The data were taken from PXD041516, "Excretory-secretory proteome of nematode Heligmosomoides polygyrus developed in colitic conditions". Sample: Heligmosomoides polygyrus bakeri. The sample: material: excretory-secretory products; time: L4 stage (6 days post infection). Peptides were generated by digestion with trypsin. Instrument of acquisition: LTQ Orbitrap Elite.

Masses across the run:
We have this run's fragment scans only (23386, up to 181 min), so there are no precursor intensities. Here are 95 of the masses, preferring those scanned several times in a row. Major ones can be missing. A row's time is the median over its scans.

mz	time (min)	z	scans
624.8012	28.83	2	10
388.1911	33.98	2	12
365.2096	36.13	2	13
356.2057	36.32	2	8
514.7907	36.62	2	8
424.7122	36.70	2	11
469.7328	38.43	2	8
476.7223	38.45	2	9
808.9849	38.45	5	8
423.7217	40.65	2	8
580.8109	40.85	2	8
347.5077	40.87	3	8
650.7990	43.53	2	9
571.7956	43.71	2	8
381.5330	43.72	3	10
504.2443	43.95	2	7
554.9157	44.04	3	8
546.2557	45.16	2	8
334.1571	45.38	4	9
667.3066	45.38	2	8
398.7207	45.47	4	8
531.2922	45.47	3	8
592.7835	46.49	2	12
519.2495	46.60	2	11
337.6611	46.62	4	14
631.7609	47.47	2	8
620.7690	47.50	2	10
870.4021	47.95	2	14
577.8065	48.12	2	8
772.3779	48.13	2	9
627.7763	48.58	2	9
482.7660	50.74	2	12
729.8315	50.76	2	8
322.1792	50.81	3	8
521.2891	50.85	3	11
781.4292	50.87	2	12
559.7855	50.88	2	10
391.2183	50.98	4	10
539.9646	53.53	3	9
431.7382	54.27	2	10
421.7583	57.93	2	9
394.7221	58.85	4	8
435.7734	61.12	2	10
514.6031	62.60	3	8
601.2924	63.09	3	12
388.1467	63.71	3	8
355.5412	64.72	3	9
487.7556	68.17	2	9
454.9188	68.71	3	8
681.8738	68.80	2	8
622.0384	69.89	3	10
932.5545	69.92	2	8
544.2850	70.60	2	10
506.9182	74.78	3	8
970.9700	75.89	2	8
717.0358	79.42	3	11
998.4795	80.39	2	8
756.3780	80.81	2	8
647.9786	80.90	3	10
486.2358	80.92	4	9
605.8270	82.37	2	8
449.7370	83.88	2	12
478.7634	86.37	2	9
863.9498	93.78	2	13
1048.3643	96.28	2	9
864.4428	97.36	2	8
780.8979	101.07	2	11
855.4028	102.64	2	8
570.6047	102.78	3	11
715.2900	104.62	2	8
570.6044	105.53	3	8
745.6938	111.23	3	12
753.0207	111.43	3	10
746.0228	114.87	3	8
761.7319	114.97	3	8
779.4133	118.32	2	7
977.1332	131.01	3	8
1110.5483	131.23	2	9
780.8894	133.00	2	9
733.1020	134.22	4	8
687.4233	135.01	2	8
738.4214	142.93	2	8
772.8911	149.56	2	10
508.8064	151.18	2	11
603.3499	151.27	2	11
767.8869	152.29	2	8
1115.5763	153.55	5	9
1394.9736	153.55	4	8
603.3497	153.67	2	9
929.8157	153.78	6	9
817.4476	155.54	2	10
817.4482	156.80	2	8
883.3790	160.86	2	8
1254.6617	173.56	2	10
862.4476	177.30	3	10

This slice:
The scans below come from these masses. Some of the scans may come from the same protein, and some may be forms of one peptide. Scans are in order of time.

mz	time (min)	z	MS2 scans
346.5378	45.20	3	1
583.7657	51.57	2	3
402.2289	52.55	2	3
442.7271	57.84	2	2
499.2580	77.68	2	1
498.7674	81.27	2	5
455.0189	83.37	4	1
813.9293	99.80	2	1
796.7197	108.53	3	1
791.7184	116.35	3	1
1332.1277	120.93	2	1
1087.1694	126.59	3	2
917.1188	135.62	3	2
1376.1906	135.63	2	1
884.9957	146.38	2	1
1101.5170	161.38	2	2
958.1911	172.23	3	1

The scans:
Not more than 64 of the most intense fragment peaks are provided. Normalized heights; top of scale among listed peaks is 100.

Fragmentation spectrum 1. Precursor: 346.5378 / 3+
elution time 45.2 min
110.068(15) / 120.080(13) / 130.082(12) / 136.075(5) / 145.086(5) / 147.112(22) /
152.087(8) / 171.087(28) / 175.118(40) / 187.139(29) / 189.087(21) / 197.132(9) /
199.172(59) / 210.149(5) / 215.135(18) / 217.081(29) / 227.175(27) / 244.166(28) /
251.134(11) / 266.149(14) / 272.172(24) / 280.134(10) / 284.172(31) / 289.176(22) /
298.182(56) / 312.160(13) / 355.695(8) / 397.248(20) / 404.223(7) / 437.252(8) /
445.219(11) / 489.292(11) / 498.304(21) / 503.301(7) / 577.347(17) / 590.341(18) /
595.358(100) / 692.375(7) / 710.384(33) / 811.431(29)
Interpretation: ILTDPTLHK 99%
What each peak is: y1 at 147.11, internal TD-28 at 189.09, internal TD at 217.08, b2 at 227.18, y2 at 284.17, y5-18^2 at 289.18, y5^2 at 298.18, y6^2 at 355.70, y4 at 498.30, y5-18 at 577.35, y5 at 595.36, y6-18 at 692.38, y6 at 710.38, y7 at 811.43

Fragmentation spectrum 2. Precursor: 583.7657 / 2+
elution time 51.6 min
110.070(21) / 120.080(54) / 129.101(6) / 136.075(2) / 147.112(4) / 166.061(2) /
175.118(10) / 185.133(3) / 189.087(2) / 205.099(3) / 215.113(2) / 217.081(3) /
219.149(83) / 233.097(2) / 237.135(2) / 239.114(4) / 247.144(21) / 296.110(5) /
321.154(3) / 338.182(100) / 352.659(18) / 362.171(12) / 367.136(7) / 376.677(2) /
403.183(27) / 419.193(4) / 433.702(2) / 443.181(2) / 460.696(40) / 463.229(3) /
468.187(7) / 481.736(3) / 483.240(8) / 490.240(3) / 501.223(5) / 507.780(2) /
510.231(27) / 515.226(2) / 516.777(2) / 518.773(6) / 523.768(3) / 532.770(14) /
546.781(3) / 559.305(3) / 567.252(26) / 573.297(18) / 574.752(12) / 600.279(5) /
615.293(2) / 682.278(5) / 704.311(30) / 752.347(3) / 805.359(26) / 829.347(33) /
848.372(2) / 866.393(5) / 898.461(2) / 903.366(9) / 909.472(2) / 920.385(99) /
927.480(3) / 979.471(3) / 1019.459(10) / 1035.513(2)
Interpretation: unknown

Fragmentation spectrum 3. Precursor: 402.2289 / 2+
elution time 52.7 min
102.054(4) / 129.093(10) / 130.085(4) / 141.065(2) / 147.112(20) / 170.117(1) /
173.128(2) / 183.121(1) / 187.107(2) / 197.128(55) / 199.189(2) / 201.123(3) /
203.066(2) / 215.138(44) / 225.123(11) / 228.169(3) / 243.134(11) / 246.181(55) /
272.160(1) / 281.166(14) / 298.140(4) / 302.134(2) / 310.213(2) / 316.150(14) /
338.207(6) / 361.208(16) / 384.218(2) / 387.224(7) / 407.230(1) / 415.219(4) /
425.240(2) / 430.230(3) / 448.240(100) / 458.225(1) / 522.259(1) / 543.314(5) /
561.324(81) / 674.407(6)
Interpretation: ELLSDVK 99%
What each peak is: a1 at 102.05, y1-17 at 130.09, y1 at 147.11, internal LS-28 at 173.13, internal LS at 201.12, internal SD at 203.07, a2 at 215.14, b2-18 at 225.12, y2-18 at 228.17, b2 at 243.13, y2 at 246.18, y5-18^2 at 272.16, y5^2 at 281.17, internal LSD-18 at 298.14, internal SDV at 302.13, internal LSD at 316.15, b3-18 at 338.21, y3 at 361.21, internal LSDV at 415.22, b4-18 at 425.24, y4-18 at 430.23, y4 at 448.24, y5-18 at 543.31, y5 at 561.32, y6 at 674.41

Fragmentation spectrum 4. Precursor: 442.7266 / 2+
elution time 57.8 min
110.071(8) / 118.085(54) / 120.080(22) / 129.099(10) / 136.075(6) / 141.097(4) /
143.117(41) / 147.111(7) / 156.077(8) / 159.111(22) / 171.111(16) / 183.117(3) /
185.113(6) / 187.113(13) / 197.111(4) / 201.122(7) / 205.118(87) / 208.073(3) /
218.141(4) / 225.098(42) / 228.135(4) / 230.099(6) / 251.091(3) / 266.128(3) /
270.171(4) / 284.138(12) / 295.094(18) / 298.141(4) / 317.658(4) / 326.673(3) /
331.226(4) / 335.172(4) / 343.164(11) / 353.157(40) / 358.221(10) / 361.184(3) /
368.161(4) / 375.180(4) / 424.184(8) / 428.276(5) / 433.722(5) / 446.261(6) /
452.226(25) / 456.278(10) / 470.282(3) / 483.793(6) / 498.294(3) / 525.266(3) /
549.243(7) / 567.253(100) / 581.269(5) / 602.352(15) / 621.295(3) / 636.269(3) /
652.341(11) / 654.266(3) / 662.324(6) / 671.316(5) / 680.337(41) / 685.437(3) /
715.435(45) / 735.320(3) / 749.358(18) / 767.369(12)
Interpretation: SHQVDISV 99%
What each peak is: Imm-H at 110.07, y1 at 118.09, internal IS at 201.12, y2 at 205.12, b2 at 225.10, internal QV at 228.14, internal QVD at 343.16, b3 at 353.16, b7-18^2 at 375.18, precursor-18^2 at 433.72, b4 at 452.23, b5-18 at 549.24, b5 at 567.25, a6 at 652.34, b6-18 at 662.32, b6 at 680.34, b7-18 at 749.36, b7 at 767.37

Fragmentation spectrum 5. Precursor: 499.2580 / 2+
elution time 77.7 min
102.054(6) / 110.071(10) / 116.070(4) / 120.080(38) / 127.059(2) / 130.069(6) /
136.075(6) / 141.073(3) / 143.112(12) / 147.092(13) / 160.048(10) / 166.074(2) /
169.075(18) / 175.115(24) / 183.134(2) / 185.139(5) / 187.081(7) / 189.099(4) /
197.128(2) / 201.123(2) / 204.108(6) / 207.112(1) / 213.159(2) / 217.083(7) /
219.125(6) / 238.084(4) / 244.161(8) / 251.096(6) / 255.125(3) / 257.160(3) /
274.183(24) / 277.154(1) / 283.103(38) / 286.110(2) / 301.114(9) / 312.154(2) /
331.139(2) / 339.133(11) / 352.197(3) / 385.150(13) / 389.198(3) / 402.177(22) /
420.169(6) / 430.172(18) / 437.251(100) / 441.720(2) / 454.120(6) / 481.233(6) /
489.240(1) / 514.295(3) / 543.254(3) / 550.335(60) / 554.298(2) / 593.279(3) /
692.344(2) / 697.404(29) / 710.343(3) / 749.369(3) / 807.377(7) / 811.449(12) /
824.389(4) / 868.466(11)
Interpretation: EGNFLYVR 99%
What each peak is: a1 at 102.05, Imm-F at 120.08, Imm-Y at 136.08, y2-17 at 257.16, internal LY at 277.15, b3-18 at 283.10, b3 at 301.11, b4-18 at 430.17, y3 at 437.25, b5-18 at 543.25, y4 at 550.34, y5 at 697.40, y6 at 811.45, y7 at 868.47

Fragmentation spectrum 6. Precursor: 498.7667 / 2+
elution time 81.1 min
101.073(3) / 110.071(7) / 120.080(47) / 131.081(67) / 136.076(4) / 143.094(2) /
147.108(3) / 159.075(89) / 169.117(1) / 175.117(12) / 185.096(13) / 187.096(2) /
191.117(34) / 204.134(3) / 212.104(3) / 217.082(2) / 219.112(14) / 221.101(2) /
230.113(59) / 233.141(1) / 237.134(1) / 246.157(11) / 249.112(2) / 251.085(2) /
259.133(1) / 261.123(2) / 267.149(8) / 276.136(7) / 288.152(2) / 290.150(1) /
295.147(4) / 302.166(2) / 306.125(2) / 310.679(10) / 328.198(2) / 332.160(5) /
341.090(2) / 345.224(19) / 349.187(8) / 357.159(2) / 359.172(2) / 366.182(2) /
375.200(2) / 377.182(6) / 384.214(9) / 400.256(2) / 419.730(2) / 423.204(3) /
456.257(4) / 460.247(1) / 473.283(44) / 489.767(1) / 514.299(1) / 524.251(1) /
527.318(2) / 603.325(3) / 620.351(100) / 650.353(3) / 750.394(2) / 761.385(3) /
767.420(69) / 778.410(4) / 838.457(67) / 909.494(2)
Interpretation: SAAFFQVAR 99%
What each peak is: Imm-F at 120.08, a2 at 131.08, b2 at 159.08, y1 at 175.12, internal AF-28 at 191.12, b3-18 at 212.10, internal AF at 219.11, b3 at 230.11, y2 at 246.16, internal FF-28 at 267.15, internal FQ at 276.14, internal AAF at 290.15, internal FF at 295.15, y5-17^2 at 302.17, y5^2 at 310.68, y3-17 at 328.20, y3 at 345.22, a4 at 349.19, b4-18 at 359.17, internal AFF at 366.18, internal FQV at 375.20, b4 at 377.18, y6^2 at 384.21, y7^2 at 419.73, internal FFQ at 423.20, y4-17 at 456.26, y4 at 473.28, precursor-18^2 at 489.77, b5 at 524.25, y5-17 at 603.33, y5 at 620.35, y6-17 at 750.39, y6 at 767.42, y7 at 838.46, y8 at 909.49

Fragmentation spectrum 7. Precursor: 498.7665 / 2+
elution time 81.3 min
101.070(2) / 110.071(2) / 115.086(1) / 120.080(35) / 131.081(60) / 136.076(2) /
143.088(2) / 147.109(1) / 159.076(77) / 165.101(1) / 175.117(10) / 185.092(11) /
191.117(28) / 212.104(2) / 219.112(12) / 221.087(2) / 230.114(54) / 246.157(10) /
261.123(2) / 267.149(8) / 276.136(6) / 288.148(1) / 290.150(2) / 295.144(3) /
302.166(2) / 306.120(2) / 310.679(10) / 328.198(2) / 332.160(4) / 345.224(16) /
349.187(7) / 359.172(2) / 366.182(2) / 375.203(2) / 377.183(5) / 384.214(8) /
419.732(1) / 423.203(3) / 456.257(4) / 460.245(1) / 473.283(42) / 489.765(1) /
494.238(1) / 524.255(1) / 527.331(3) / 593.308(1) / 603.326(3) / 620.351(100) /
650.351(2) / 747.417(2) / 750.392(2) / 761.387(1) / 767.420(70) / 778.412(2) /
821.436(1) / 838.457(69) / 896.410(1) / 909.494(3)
Same precursor as scan 6 and at about the same time. The peaks in common include that scan's y4, y5, y5^2, y6, y6^2, y7, y7^2 and y8.
Interpretation: SAAFFQVAR 99%
What each peak is: Imm-Q at 101.07, Imm-F at 120.08, a2 at 131.08, b2 at 159.08, y1 at 175.12, internal AF-28 at 191.12, b3-18 at 212.10, internal AF at 219.11, b3 at 230.11, y2 at 246.16, internal FF-28 at 267.15, internal FQ at 276.14, internal AAF at 290.15, internal FF at 295.14, y5-17^2 at 302.17, y5^2 at 310.68, y3-17 at 328.20, y3 at 345.22, a4 at 349.19, b4-18 at 359.17, internal AFF at 366.18, internal FQV at 375.20, b4 at 377.18, y6^2 at 384.21, y7^2 at 419.73, internal FFQ at 423.20, y4-17 at 456.26, y4 at 473.28, precursor-18^2 at 489.77, internal AFFQ at 494.24, b5 at 524.26, y5-17 at 603.33, y5 at 620.35, y6-17 at 750.39, y6 at 767.42, y7-17 at 821.44, y7 at 838.46, y8 at 909.49

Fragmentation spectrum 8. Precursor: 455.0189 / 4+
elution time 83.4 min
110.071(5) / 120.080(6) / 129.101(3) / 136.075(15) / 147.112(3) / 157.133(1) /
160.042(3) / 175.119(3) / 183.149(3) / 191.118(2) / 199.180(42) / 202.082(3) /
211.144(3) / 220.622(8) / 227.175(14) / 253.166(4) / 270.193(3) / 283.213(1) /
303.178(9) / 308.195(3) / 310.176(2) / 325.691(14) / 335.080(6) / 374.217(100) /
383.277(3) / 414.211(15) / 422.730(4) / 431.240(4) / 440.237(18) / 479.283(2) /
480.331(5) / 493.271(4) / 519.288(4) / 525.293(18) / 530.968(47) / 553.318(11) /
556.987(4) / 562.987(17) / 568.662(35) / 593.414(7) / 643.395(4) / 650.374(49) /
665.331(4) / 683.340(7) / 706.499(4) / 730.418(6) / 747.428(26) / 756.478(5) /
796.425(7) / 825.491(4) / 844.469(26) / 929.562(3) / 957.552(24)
Interpretation: ILIRPLYSNPPIHGAR 99%
What each peak is: Imm-H at 110.07, Imm-Y at 136.08, y1 at 175.12, internal PL-28 at 183.15, a2 at 199.18, internal SN at 202.08, internal PL at 211.14, y4^2 at 220.62, b2 at 227.18, internal IR at 270.19, y3 at 303.18, internal PPI at 308.20, y6^2 at 325.69, y7^2 at 374.22, internal LIR at 383.28, y8-17^2 at 422.73, y8^2 at 431.24, y4 at 440.24, internal LIRP at 480.33, y13^3 at 493.27, y14^3 at 530.97, y5 at 553.32, y15^3 at 568.66, b5 at 593.41, y6 at 650.37, b6 at 706.50, y7 at 747.43

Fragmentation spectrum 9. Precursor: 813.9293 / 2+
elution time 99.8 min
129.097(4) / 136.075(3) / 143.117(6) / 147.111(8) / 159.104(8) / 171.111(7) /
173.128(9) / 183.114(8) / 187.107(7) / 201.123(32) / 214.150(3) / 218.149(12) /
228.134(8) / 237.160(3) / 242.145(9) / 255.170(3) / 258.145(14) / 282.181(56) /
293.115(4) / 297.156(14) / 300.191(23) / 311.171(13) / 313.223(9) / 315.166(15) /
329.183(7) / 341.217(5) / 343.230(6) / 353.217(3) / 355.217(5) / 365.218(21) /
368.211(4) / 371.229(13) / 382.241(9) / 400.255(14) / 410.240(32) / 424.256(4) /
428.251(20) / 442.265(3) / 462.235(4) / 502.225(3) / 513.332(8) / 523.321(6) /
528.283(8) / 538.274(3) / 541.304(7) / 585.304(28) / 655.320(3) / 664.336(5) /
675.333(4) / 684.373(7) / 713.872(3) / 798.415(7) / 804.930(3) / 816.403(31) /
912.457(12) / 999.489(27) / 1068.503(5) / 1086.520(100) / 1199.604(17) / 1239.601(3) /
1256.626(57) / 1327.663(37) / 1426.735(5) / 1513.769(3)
Interpretation: ISVAGISSNNVGYFAK 99%
What each peak is: Imm-Y at 136.08, y1 at 147.11, a2 at 173.13, b2-18 at 183.11, internal SV at 187.11, b2 at 201.12, y2 at 218.15, internal VAG at 228.13, internal SVA at 258.15, b3-18 at 282.18, b3 at 300.19, internal SVAG at 315.17, internal AGIS at 329.18, internal VAGI at 341.22, b4-18 at 353.22, y3 at 365.22, b4 at 371.23, a5 at 400.26, b5-18 at 410.24, b5 at 428.25, b6-18 at 523.32, y4 at 528.28, y5 at 585.30, y13^2 at 664.34, y6 at 684.37, y14^2 at 713.87, y7 at 798.42, precursor-18^2 at 804.93, y8 at 912.46, y9 at 999.49, y10-18 at 1068.50, y10 at 1086.52, y11 at 1199.60, y12-17 at 1239.60, y12 at 1256.63, y13 at 1327.66, y14 at 1426.74, y15 at 1513.77

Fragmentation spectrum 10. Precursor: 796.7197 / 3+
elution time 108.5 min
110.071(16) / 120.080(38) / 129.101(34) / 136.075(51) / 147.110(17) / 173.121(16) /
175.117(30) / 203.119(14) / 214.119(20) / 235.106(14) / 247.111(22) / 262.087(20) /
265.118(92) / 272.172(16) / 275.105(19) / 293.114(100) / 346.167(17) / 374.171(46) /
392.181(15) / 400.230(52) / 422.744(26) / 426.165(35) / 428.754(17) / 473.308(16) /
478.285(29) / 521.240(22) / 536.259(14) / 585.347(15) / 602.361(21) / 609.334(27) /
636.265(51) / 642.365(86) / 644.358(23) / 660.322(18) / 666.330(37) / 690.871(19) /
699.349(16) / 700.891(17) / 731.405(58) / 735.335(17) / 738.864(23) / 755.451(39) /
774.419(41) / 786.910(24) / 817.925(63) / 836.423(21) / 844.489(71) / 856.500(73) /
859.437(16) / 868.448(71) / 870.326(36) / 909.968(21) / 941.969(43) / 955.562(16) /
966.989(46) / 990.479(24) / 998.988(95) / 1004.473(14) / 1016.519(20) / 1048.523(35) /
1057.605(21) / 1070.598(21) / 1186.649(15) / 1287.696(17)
Interpretation: EYVNM[+15.9949]TSM[+15.9949]LTENVIEEAVKR 99%
What each peak is: Imm-Y at 136.08, y1 at 175.12, internal VN at 214.12, internal NM[+15.9949] at 262.09, a2 at 265.12, b2-18 at 275.11, b2 at 293.11, b3-18 at 374.17, b3 at 392.18, y7^2 at 422.74, y5 at 602.36, y11^2 at 644.36, y17^3 at 666.33, y18^3 at 699.35, y12^2 at 700.89, y6 at 731.41, y13^2 at 774.42, y14^2 at 817.93, y7 at 844.49, y15-18^2 at 859.44, y15^2 at 868.45, y16-64^2 at 909.97, y16^2 at 941.97, y17-64^2 at 966.99, y17-17^2 at 990.48, y17^2 at 998.99, y18-64^2 at 1016.52, y18^2 at 1048.52, y9 at 1057.61, y10 at 1186.65, y11 at 1287.70

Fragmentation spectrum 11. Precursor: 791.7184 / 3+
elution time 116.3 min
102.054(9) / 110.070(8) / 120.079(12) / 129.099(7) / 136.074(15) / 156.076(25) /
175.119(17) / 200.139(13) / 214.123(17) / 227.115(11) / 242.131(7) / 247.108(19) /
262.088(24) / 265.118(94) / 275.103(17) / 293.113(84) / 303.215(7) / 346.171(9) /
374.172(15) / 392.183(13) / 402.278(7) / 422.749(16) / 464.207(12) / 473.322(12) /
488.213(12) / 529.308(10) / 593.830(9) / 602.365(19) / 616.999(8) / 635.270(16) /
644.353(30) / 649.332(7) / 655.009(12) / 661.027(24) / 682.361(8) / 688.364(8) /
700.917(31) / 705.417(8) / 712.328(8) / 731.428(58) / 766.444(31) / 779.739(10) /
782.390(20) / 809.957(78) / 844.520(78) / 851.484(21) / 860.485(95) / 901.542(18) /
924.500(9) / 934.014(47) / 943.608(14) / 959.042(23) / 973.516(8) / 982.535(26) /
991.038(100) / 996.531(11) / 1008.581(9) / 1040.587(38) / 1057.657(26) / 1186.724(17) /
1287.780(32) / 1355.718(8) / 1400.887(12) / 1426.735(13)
Interpretation: EYVNMTSM[+15.9949]LTENVIEEAVKR at M+1 60%; else EYVNM[+15.9949]TSMLTENVIEEAVKR at M+1 40%
The peaks do not settle the modification site.
What each peak is (first sequence): a1 at 102.05, Imm-Y at 136.07, y1 at 175.12, a2 at 265.12, b2-18 at 275.10, b2 at 293.11, y2 at 303.22, b3-18 at 374.17, b3 at 392.18, y3 at 402.28, y7^2 at 422.75, y4 at 473.32, b4-18 at 488.21, y9^2 at 529.31, y10^2 at 593.83, y5 at 602.37, y11^2 at 644.35, y9-17 at 1040.59

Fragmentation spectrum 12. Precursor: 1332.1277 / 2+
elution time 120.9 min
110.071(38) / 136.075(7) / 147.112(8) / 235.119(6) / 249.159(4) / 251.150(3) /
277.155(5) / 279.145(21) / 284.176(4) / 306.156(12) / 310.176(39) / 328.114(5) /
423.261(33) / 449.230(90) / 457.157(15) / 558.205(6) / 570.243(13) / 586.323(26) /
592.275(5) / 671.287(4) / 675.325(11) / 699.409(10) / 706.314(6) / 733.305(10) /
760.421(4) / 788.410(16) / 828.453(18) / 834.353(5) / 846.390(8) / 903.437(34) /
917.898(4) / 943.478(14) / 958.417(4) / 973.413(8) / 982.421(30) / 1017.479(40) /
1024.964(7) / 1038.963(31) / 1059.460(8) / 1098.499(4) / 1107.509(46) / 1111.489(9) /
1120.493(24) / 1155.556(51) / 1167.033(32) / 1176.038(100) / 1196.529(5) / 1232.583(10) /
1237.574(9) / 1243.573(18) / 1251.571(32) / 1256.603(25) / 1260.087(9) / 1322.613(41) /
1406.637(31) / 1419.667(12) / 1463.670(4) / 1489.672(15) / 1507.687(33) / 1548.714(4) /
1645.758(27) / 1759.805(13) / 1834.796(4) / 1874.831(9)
Interpretation: unassigned

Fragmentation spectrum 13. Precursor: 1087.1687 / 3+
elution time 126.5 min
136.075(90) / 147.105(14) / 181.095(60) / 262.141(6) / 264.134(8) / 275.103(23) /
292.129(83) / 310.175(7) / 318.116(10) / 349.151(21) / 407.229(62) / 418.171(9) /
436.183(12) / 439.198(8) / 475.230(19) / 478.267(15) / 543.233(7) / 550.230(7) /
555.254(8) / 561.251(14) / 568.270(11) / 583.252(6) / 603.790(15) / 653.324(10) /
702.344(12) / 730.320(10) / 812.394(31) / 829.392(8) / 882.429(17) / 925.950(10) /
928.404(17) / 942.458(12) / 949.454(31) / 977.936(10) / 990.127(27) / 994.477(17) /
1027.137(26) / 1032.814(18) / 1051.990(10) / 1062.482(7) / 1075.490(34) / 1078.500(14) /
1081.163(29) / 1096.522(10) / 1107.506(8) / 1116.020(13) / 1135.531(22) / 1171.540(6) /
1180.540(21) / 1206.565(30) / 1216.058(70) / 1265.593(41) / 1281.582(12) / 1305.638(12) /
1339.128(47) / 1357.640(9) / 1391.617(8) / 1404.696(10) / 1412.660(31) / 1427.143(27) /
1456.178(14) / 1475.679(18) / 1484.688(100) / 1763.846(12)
Interpretation: YQGSFFVAEQDHSPFDVVAWHGNYAPYK 99%
What each peak is: Imm-Y at 136.08, a2 at 264.13, b2-17 at 275.10, b2 at 292.13, y2 at 310.18, b3 at 349.15, y3 at 407.23, b4-18 at 418.17, b4 at 436.18, internal GSFF at 439.20, y8^2 at 475.23, y4 at 478.27, a5 at 555.25, y9^2 at 568.27, b5 at 583.25, y10^2 at 603.79, y11^2 at 653.32, b6 at 730.32, y7 at 812.39, b7 at 829.39, y15^2 at 882.43, y16^2 at 925.95, b16^2 at 928.40, y8 at 949.45, b17^2 at 977.94, y26^3 at 990.13, y17^2 at 994.48, y27^3 at 1032.81, y18^2 at 1051.99, precursor-18^3 at 1081.16, y19-17^2 at 1107.51, y19^2 at 1116.02, y9 at 1135.53, y20-18^2 at 1171.54, y20^2 at 1180.54, y10 at 1206.57, y21^2 at 1216.06, y22^2 at 1265.59, y11 at 1305.64, y23^2 at 1339.13, b24^2 at 1391.62, y12 at 1404.70, y24^2 at 1412.66, b25^2 at 1427.14, y25^2 at 1456.18, y26^2 at 1484.69, y15 at 1763.85

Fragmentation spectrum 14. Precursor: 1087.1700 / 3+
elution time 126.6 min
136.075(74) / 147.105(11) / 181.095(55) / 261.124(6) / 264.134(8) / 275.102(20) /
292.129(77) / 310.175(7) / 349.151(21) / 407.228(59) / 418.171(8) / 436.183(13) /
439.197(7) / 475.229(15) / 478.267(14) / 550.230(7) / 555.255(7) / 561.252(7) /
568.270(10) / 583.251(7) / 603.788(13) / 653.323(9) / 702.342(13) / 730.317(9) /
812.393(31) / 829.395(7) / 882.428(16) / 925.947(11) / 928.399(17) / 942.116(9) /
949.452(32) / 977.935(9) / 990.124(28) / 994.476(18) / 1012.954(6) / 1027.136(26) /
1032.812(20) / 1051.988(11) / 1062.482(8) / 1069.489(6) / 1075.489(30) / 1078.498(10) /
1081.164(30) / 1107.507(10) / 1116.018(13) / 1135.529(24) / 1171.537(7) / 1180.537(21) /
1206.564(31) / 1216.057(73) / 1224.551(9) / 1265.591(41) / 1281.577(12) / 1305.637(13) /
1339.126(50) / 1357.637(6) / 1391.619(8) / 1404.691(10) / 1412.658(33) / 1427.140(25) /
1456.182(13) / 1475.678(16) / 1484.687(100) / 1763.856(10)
Same precursor as scan 13 and at about the same time. Shared peaks include that scan's y21^2, y22^2, y23^2, y24^2, y25^2, y26^2, y26^3 and y27^3.
Interpretation: YQGSFFVAEQDHSPFDVVAWHGNYAPYK 99%
What each peak is: Imm-Y at 136.08, internal PY at 261.12, a2 at 264.13, b2-17 at 275.10, b2 at 292.13, y2 at 310.18, b3 at 349.15, y3 at 407.23, b4-18 at 418.17, b4 at 436.18, internal GSFF at 439.20, y8^2 at 475.23, y4 at 478.27, a5 at 555.26, y9^2 at 568.27, b5 at 583.25, y10^2 at 603.79, y11^2 at 653.32, b6 at 730.32, y7 at 812.39, b7 at 829.40, y15^2 at 882.43, y16^2 at 925.95, b16^2 at 928.40, y8 at 949.45, b17^2 at 977.94, y26^3 at 990.12, y17^2 at 994.48, y27^3 at 1032.81, y18^2 at 1051.99, precursor-18^3 at 1081.16, y19-17^2 at 1107.51, y19^2 at 1116.02, y9 at 1135.53, y20-18^2 at 1171.54, y20^2 at 1180.54, y10 at 1206.56, y21^2 at 1216.06, b21^2 at 1224.55, y22^2 at 1265.59, y11 at 1305.64, y23^2 at 1339.13, b24^2 at 1391.62, y24^2 at 1412.66, b25^2 at 1427.14, y25^2 at 1456.18, y26^2 at 1484.69, y15 at 1763.86

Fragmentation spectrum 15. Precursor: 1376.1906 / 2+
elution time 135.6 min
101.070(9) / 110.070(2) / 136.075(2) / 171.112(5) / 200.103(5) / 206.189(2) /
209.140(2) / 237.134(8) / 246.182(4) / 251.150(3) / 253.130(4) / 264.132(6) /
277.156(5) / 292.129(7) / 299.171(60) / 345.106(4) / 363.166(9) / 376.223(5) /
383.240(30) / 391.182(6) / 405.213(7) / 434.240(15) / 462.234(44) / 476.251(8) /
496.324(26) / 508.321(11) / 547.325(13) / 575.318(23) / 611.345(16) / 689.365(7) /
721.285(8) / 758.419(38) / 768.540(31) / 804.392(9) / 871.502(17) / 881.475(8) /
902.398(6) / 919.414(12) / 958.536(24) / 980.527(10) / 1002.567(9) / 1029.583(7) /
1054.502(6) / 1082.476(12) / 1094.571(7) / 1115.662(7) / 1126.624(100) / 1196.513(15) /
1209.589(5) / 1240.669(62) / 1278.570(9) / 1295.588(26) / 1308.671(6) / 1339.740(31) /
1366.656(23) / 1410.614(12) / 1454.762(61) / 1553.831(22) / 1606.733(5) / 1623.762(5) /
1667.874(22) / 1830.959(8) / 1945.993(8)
Interpretation: VAQYINDDYNVDVNPASIFDIHVK at M+2 90%
What each peak is: Imm-Q at 101.07, Imm-H at 110.07, Imm-Y at 136.08, b2 at 171.11, internal AQ at 200.10, internal HV-28 at 209.14, internal HV at 237.13, y2 at 246.18, internal IH at 251.15, internal QY-28 at 264.13, internal YI at 277.16, internal QY at 292.13, b3 at 299.17, internal NDD at 345.11, internal AQY at 363.17, y3 at 383.24, internal QYI at 405.21, a4 at 434.24, b4 at 462.23, internal AQYI at 476.25, y4 at 496.32, a5 at 547.33, b5 at 575.32, y5 at 611.35, b6 at 689.37, y6 at 758.42, b7 at 804.39, y7 at 871.50, b8 at 919.41, y8 at 958.54, b9 at 1082.48, y10 at 1126.62, b10 at 1196.51, y11 at 1240.67, b11-17 at 1278.57, b11 at 1295.59, y12 at 1339.74, precursor-17^2 at 1366.66, b12 at 1410.61, y13 at 1454.76, y14 at 1553.83, y15 at 1667.87

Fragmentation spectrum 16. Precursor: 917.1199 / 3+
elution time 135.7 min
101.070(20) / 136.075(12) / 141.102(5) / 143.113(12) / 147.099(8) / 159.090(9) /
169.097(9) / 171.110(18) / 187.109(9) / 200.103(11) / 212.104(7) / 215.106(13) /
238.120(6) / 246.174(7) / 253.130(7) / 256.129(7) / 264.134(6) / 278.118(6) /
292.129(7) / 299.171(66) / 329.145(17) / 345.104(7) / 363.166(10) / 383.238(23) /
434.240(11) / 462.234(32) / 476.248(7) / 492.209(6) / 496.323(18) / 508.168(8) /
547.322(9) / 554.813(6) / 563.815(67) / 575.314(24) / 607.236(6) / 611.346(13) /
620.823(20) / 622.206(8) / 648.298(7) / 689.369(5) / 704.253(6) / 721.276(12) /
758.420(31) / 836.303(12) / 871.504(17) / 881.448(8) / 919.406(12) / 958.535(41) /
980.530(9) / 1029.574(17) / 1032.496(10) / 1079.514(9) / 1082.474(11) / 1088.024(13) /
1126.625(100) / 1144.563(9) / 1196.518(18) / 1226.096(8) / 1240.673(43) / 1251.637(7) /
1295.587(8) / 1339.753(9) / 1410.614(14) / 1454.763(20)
Interpretation: VAQYINDDYNVDVNPASIFDIHVK 99%
What each peak is: Imm-Q at 101.07, Imm-Y at 136.08, internal PA-28 at 141.10, internal PA at 169.10, b2 at 171.11, internal AQ at 200.10, internal NP at 212.10, internal PAS-18 at 238.12, internal PAS at 256.13, internal QY-28 at 264.13, internal QY at 292.13, b3 at 299.17, internal NVD at 329.15, internal NDD at 345.10, internal AQY at 363.17, y3 at 383.24, a4 at 434.24, b4 at 462.23, internal AQYI at 476.25, internal DYNV at 492.21, y4 at 496.32, internal NDDY at 508.17, a5 at 547.32, y10-18^2 at 554.81, y10^2 at 563.82, b5 at 575.31, y5 at 611.35, b6 at 689.37, y6 at 758.42, y7 at 871.50, b8 at 919.41, y8 at 958.54, y9 at 1029.57, y19-17^2 at 1079.51, b9 at 1082.47, y19^2 at 1088.02, y10 at 1126.63, y20^2 at 1144.56, b10 at 1196.52, y21^2 at 1226.10, y11 at 1240.67, b11 at 1295.59, y12 at 1339.75, b12 at 1410.61, y13 at 1454.76

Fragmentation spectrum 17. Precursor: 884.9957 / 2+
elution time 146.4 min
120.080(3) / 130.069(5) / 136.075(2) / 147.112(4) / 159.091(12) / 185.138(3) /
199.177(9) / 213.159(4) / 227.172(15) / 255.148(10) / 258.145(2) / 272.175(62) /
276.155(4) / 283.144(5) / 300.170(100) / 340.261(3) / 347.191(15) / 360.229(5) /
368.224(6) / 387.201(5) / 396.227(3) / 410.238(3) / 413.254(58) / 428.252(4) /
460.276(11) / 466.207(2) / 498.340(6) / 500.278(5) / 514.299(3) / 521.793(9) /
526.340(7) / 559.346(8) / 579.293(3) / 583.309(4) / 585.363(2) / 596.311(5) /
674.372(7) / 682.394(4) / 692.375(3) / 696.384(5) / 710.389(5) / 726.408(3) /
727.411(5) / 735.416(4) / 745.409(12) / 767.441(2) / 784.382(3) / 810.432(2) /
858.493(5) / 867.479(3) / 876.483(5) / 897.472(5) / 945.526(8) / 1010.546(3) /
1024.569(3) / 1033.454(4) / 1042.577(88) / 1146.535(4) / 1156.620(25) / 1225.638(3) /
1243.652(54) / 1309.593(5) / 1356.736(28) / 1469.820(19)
Interpretation: WLLLSNPSLADVIAEK 99%
What each peak is: y1 at 147.11, Imm-W at 159.09, internal VI at 213.16, y2-18 at 258.15, a2 at 272.18, y2 at 276.16, b2 at 300.17, internal LLL at 340.26, y3 at 347.19, b3 at 413.25, internal LLSN at 428.25, y4 at 460.28, a4 at 498.34, y10^2 at 521.79, b4 at 526.34, y5 at 559.35, internal PSLADV at 583.31, y6 at 674.37, b6-17 at 710.39, y14-18^2 at 726.41, b6 at 727.41, y14^2 at 735.42, y7 at 745.41, y8 at 858.49, precursor-17^2 at 876.48, y9 at 945.53, y10 at 1042.58, y11 at 1156.62, y12-18 at 1225.64, y12 at 1243.65, y13 at 1356.74, y14 at 1469.82

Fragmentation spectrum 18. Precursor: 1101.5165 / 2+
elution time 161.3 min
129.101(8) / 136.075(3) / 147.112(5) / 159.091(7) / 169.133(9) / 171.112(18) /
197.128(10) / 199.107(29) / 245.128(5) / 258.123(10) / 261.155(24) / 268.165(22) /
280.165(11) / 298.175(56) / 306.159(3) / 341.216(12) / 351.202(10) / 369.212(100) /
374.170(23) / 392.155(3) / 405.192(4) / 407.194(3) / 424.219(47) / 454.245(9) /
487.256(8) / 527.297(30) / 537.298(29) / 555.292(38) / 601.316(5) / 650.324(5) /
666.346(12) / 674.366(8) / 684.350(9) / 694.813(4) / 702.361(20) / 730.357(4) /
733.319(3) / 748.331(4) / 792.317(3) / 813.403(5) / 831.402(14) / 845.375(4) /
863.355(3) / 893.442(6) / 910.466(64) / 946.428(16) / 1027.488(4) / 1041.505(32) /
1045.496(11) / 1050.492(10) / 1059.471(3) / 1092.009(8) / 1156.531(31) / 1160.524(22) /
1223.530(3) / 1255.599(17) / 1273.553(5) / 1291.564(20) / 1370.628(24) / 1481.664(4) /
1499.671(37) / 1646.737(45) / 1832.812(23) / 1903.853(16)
Interpretation: TPVAWFEDVDMPFQ[+0.9840]IYNK at M+1 90%
What each peak is: y1-18 at 129.10, Imm-Y at 136.08, y1 at 147.11, Imm-W at 159.09, internal PV-28 at 169.13, a2 at 171.11, internal PV at 197.13, b2 at 199.11, internal PF at 245.13, internal AW at 258.12, y2 at 261.16, internal PVA at 268.17, b3-18 at 280.17, b3 at 298.18, a4 at 341.22, b4-18 at 351.20, b4 at 369.21, internal PFQ[+0.9840] at 374.17, internal AWF at 405.19, y3-17 at 407.19, y3 at 424.22, internal PVAW at 454.25, internal PFQ[+0.9840]I at 487.26, a5 at 527.30, y4 at 537.30, b5 at 555.29, internal PVAWF at 601.32, y5 at 666.35, a6 at 674.37, b6-18 at 684.35, b6 at 702.36, internal PVAWFE at 730.36, b7 at 831.40, y7-17 at 893.44, y7 at 910.47, b8 at 946.43, b9-18 at 1027.49, y8 at 1041.51, b9 at 1045.50, y17^2 at 1050.49, precursor-18^2 at 1092.01, y9 at 1156.53, b10 at 1160.52, y10 at 1255.60, b11-18 at 1273.55, b11 at 1291.56, y11 at 1370.63, y12-18 at 1481.66, y12 at 1499.67, y13 at 1646.74, y14 at 1832.81, y15 at 1903.85

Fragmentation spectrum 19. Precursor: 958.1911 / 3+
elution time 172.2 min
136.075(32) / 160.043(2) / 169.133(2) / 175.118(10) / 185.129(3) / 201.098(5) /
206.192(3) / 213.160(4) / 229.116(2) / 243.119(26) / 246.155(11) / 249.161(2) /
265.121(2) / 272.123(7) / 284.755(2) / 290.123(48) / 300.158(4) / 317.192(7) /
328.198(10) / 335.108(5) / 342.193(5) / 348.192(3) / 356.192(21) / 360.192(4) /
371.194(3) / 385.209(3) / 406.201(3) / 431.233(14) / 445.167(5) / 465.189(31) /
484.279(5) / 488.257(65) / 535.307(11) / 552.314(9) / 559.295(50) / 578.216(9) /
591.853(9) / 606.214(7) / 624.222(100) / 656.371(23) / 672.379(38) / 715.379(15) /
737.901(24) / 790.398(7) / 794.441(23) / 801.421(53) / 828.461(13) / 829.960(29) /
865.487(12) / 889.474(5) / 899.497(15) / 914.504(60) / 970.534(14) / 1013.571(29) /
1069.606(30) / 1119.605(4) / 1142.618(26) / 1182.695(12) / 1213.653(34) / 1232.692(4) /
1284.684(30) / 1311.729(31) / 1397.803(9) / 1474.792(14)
Interpretation: IGGGAPVYLAAVLEYLAAEVLELAGNAAR at M+1 99%
What each peak is: Imm-Y at 136.08, y1 at 175.12, internal LA at 185.13, internal VL at 213.16, internal EV at 229.12, y2 at 246.16, internal AAE at 272.12, y3 at 317.19, a5 at 328.20, internal YLA at 348.19, b5 at 356.19, internal PVY at 360.19, internal AAEV at 371.19, internal LAAE at 385.21, y4 at 431.23, y5 at 488.26, b7 at 552.31, y6 at 559.30, y7 at 672.38, b8 at 715.38, y8 at 801.42, b9 at 828.46, b10 at 899.50, y9 at 914.50, b11 at 970.53, y10 at 1013.57, b12 at 1069.61, y11 at 1142.62, b13 at 1182.70, y12 at 1213.65, y13 at 1284.68, b14 at 1311.73, b15 at 1474.79

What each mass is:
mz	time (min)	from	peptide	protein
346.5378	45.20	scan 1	ILTDPTLHK	Aspartate aminotransferase (A0A8L8Q7A9)
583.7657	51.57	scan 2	unassigned	-
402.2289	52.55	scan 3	ELLSDVK	Saposin B-type domain-containing protein (A0A183GNG6)
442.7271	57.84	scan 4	SHQVDISV	Saposin B-type domain-containing protein (A0A183GNG6)
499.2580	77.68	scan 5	EGNFLYVR	Sushi domain-containing protein (A0A183GV89)
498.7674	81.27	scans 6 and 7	SAAFFQVAR	Saposin B-type domain-containing protein (A0A183GNG6)
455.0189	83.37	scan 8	ILIRPLYSNPPIHGAR	Aspartate aminotransferase (A0A8L8Q7A9)
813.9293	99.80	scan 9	ISVAGISSNNVGYFAK	Aspartate aminotransferase (A0A8L8Q7A9)
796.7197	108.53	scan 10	EYVNM[+15.9949]TSM[+15.9949]LTENVIEEAVKR	Saposin B-type domain-containing protein (A0A183GNG6)
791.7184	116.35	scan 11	EYVNMTSM[+15.9949]LTENVIEEAVKR at M+1 (site uncertain)	Saposin B-type domain-containing protein (A0A183GNG6)
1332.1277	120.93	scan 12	unassigned	-
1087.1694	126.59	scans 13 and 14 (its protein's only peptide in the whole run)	YQGSFFVAEQDHSPFDVVAWHGNYAPYK	Homogentisate 1,2-dioxygenase (A0A183FMZ2) (rests on one peptide)
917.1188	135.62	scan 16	VAQYINDDYNVDVNPASIFDIHVK	Alpha-1,4 glucan phosphorylase (A0A3P8EHV5)
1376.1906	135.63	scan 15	VAQYINDDYNVDVNPASIFDIHVK at M+2	Alpha-1,4 glucan phosphorylase (A0A3P8EHV5)
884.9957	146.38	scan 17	WLLLSNPSLADVIAEK	Alpha-1,4 glucan phosphorylase (A0A3P8EHV5)
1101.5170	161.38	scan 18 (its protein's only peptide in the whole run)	TPVAWFEDVDMPFQ[+0.9840]IYNK at M+1	Homogentisate 1,2-dioxygenase (A0A183FMZ2) (rests on one peptide)
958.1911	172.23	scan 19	IGGGAPVYLAAVLEYLAAEVLELAGNAAR at M+1	Histone H2A (A0A183GQR5)

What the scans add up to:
- Scans 1, 8 and 9: 3 peptides of Aspartate aminotransferase (A0A8L8Q7A9). These scans cover residues 116-131, 136-144 and 214-229 of its 236 residues.
- Scans 3, 4, 6, 7, 10 and 11: 4 peptides of Saposin B-type domain-containing protein (HPBE_LOCUS24235, A0A183GNG6). These scans cover residues 33-59 and 111-127 of its 127 residues.
- Scans 13, 14 and 18: 2 peptides of Homogentisate 1,2-dioxygenase (HPBE_LOCUS8808, A0A183FMZ2). These scans cover residues 104-149 of its 309 residues.
- Scans 15, 16 and 17: 2 peptides of Alpha-1,4 glucan phosphorylase (HPBE_LOCUS17290, A0A3P8EHV5). These scans cover residues 496-511 and 570-593 of its 873 residues.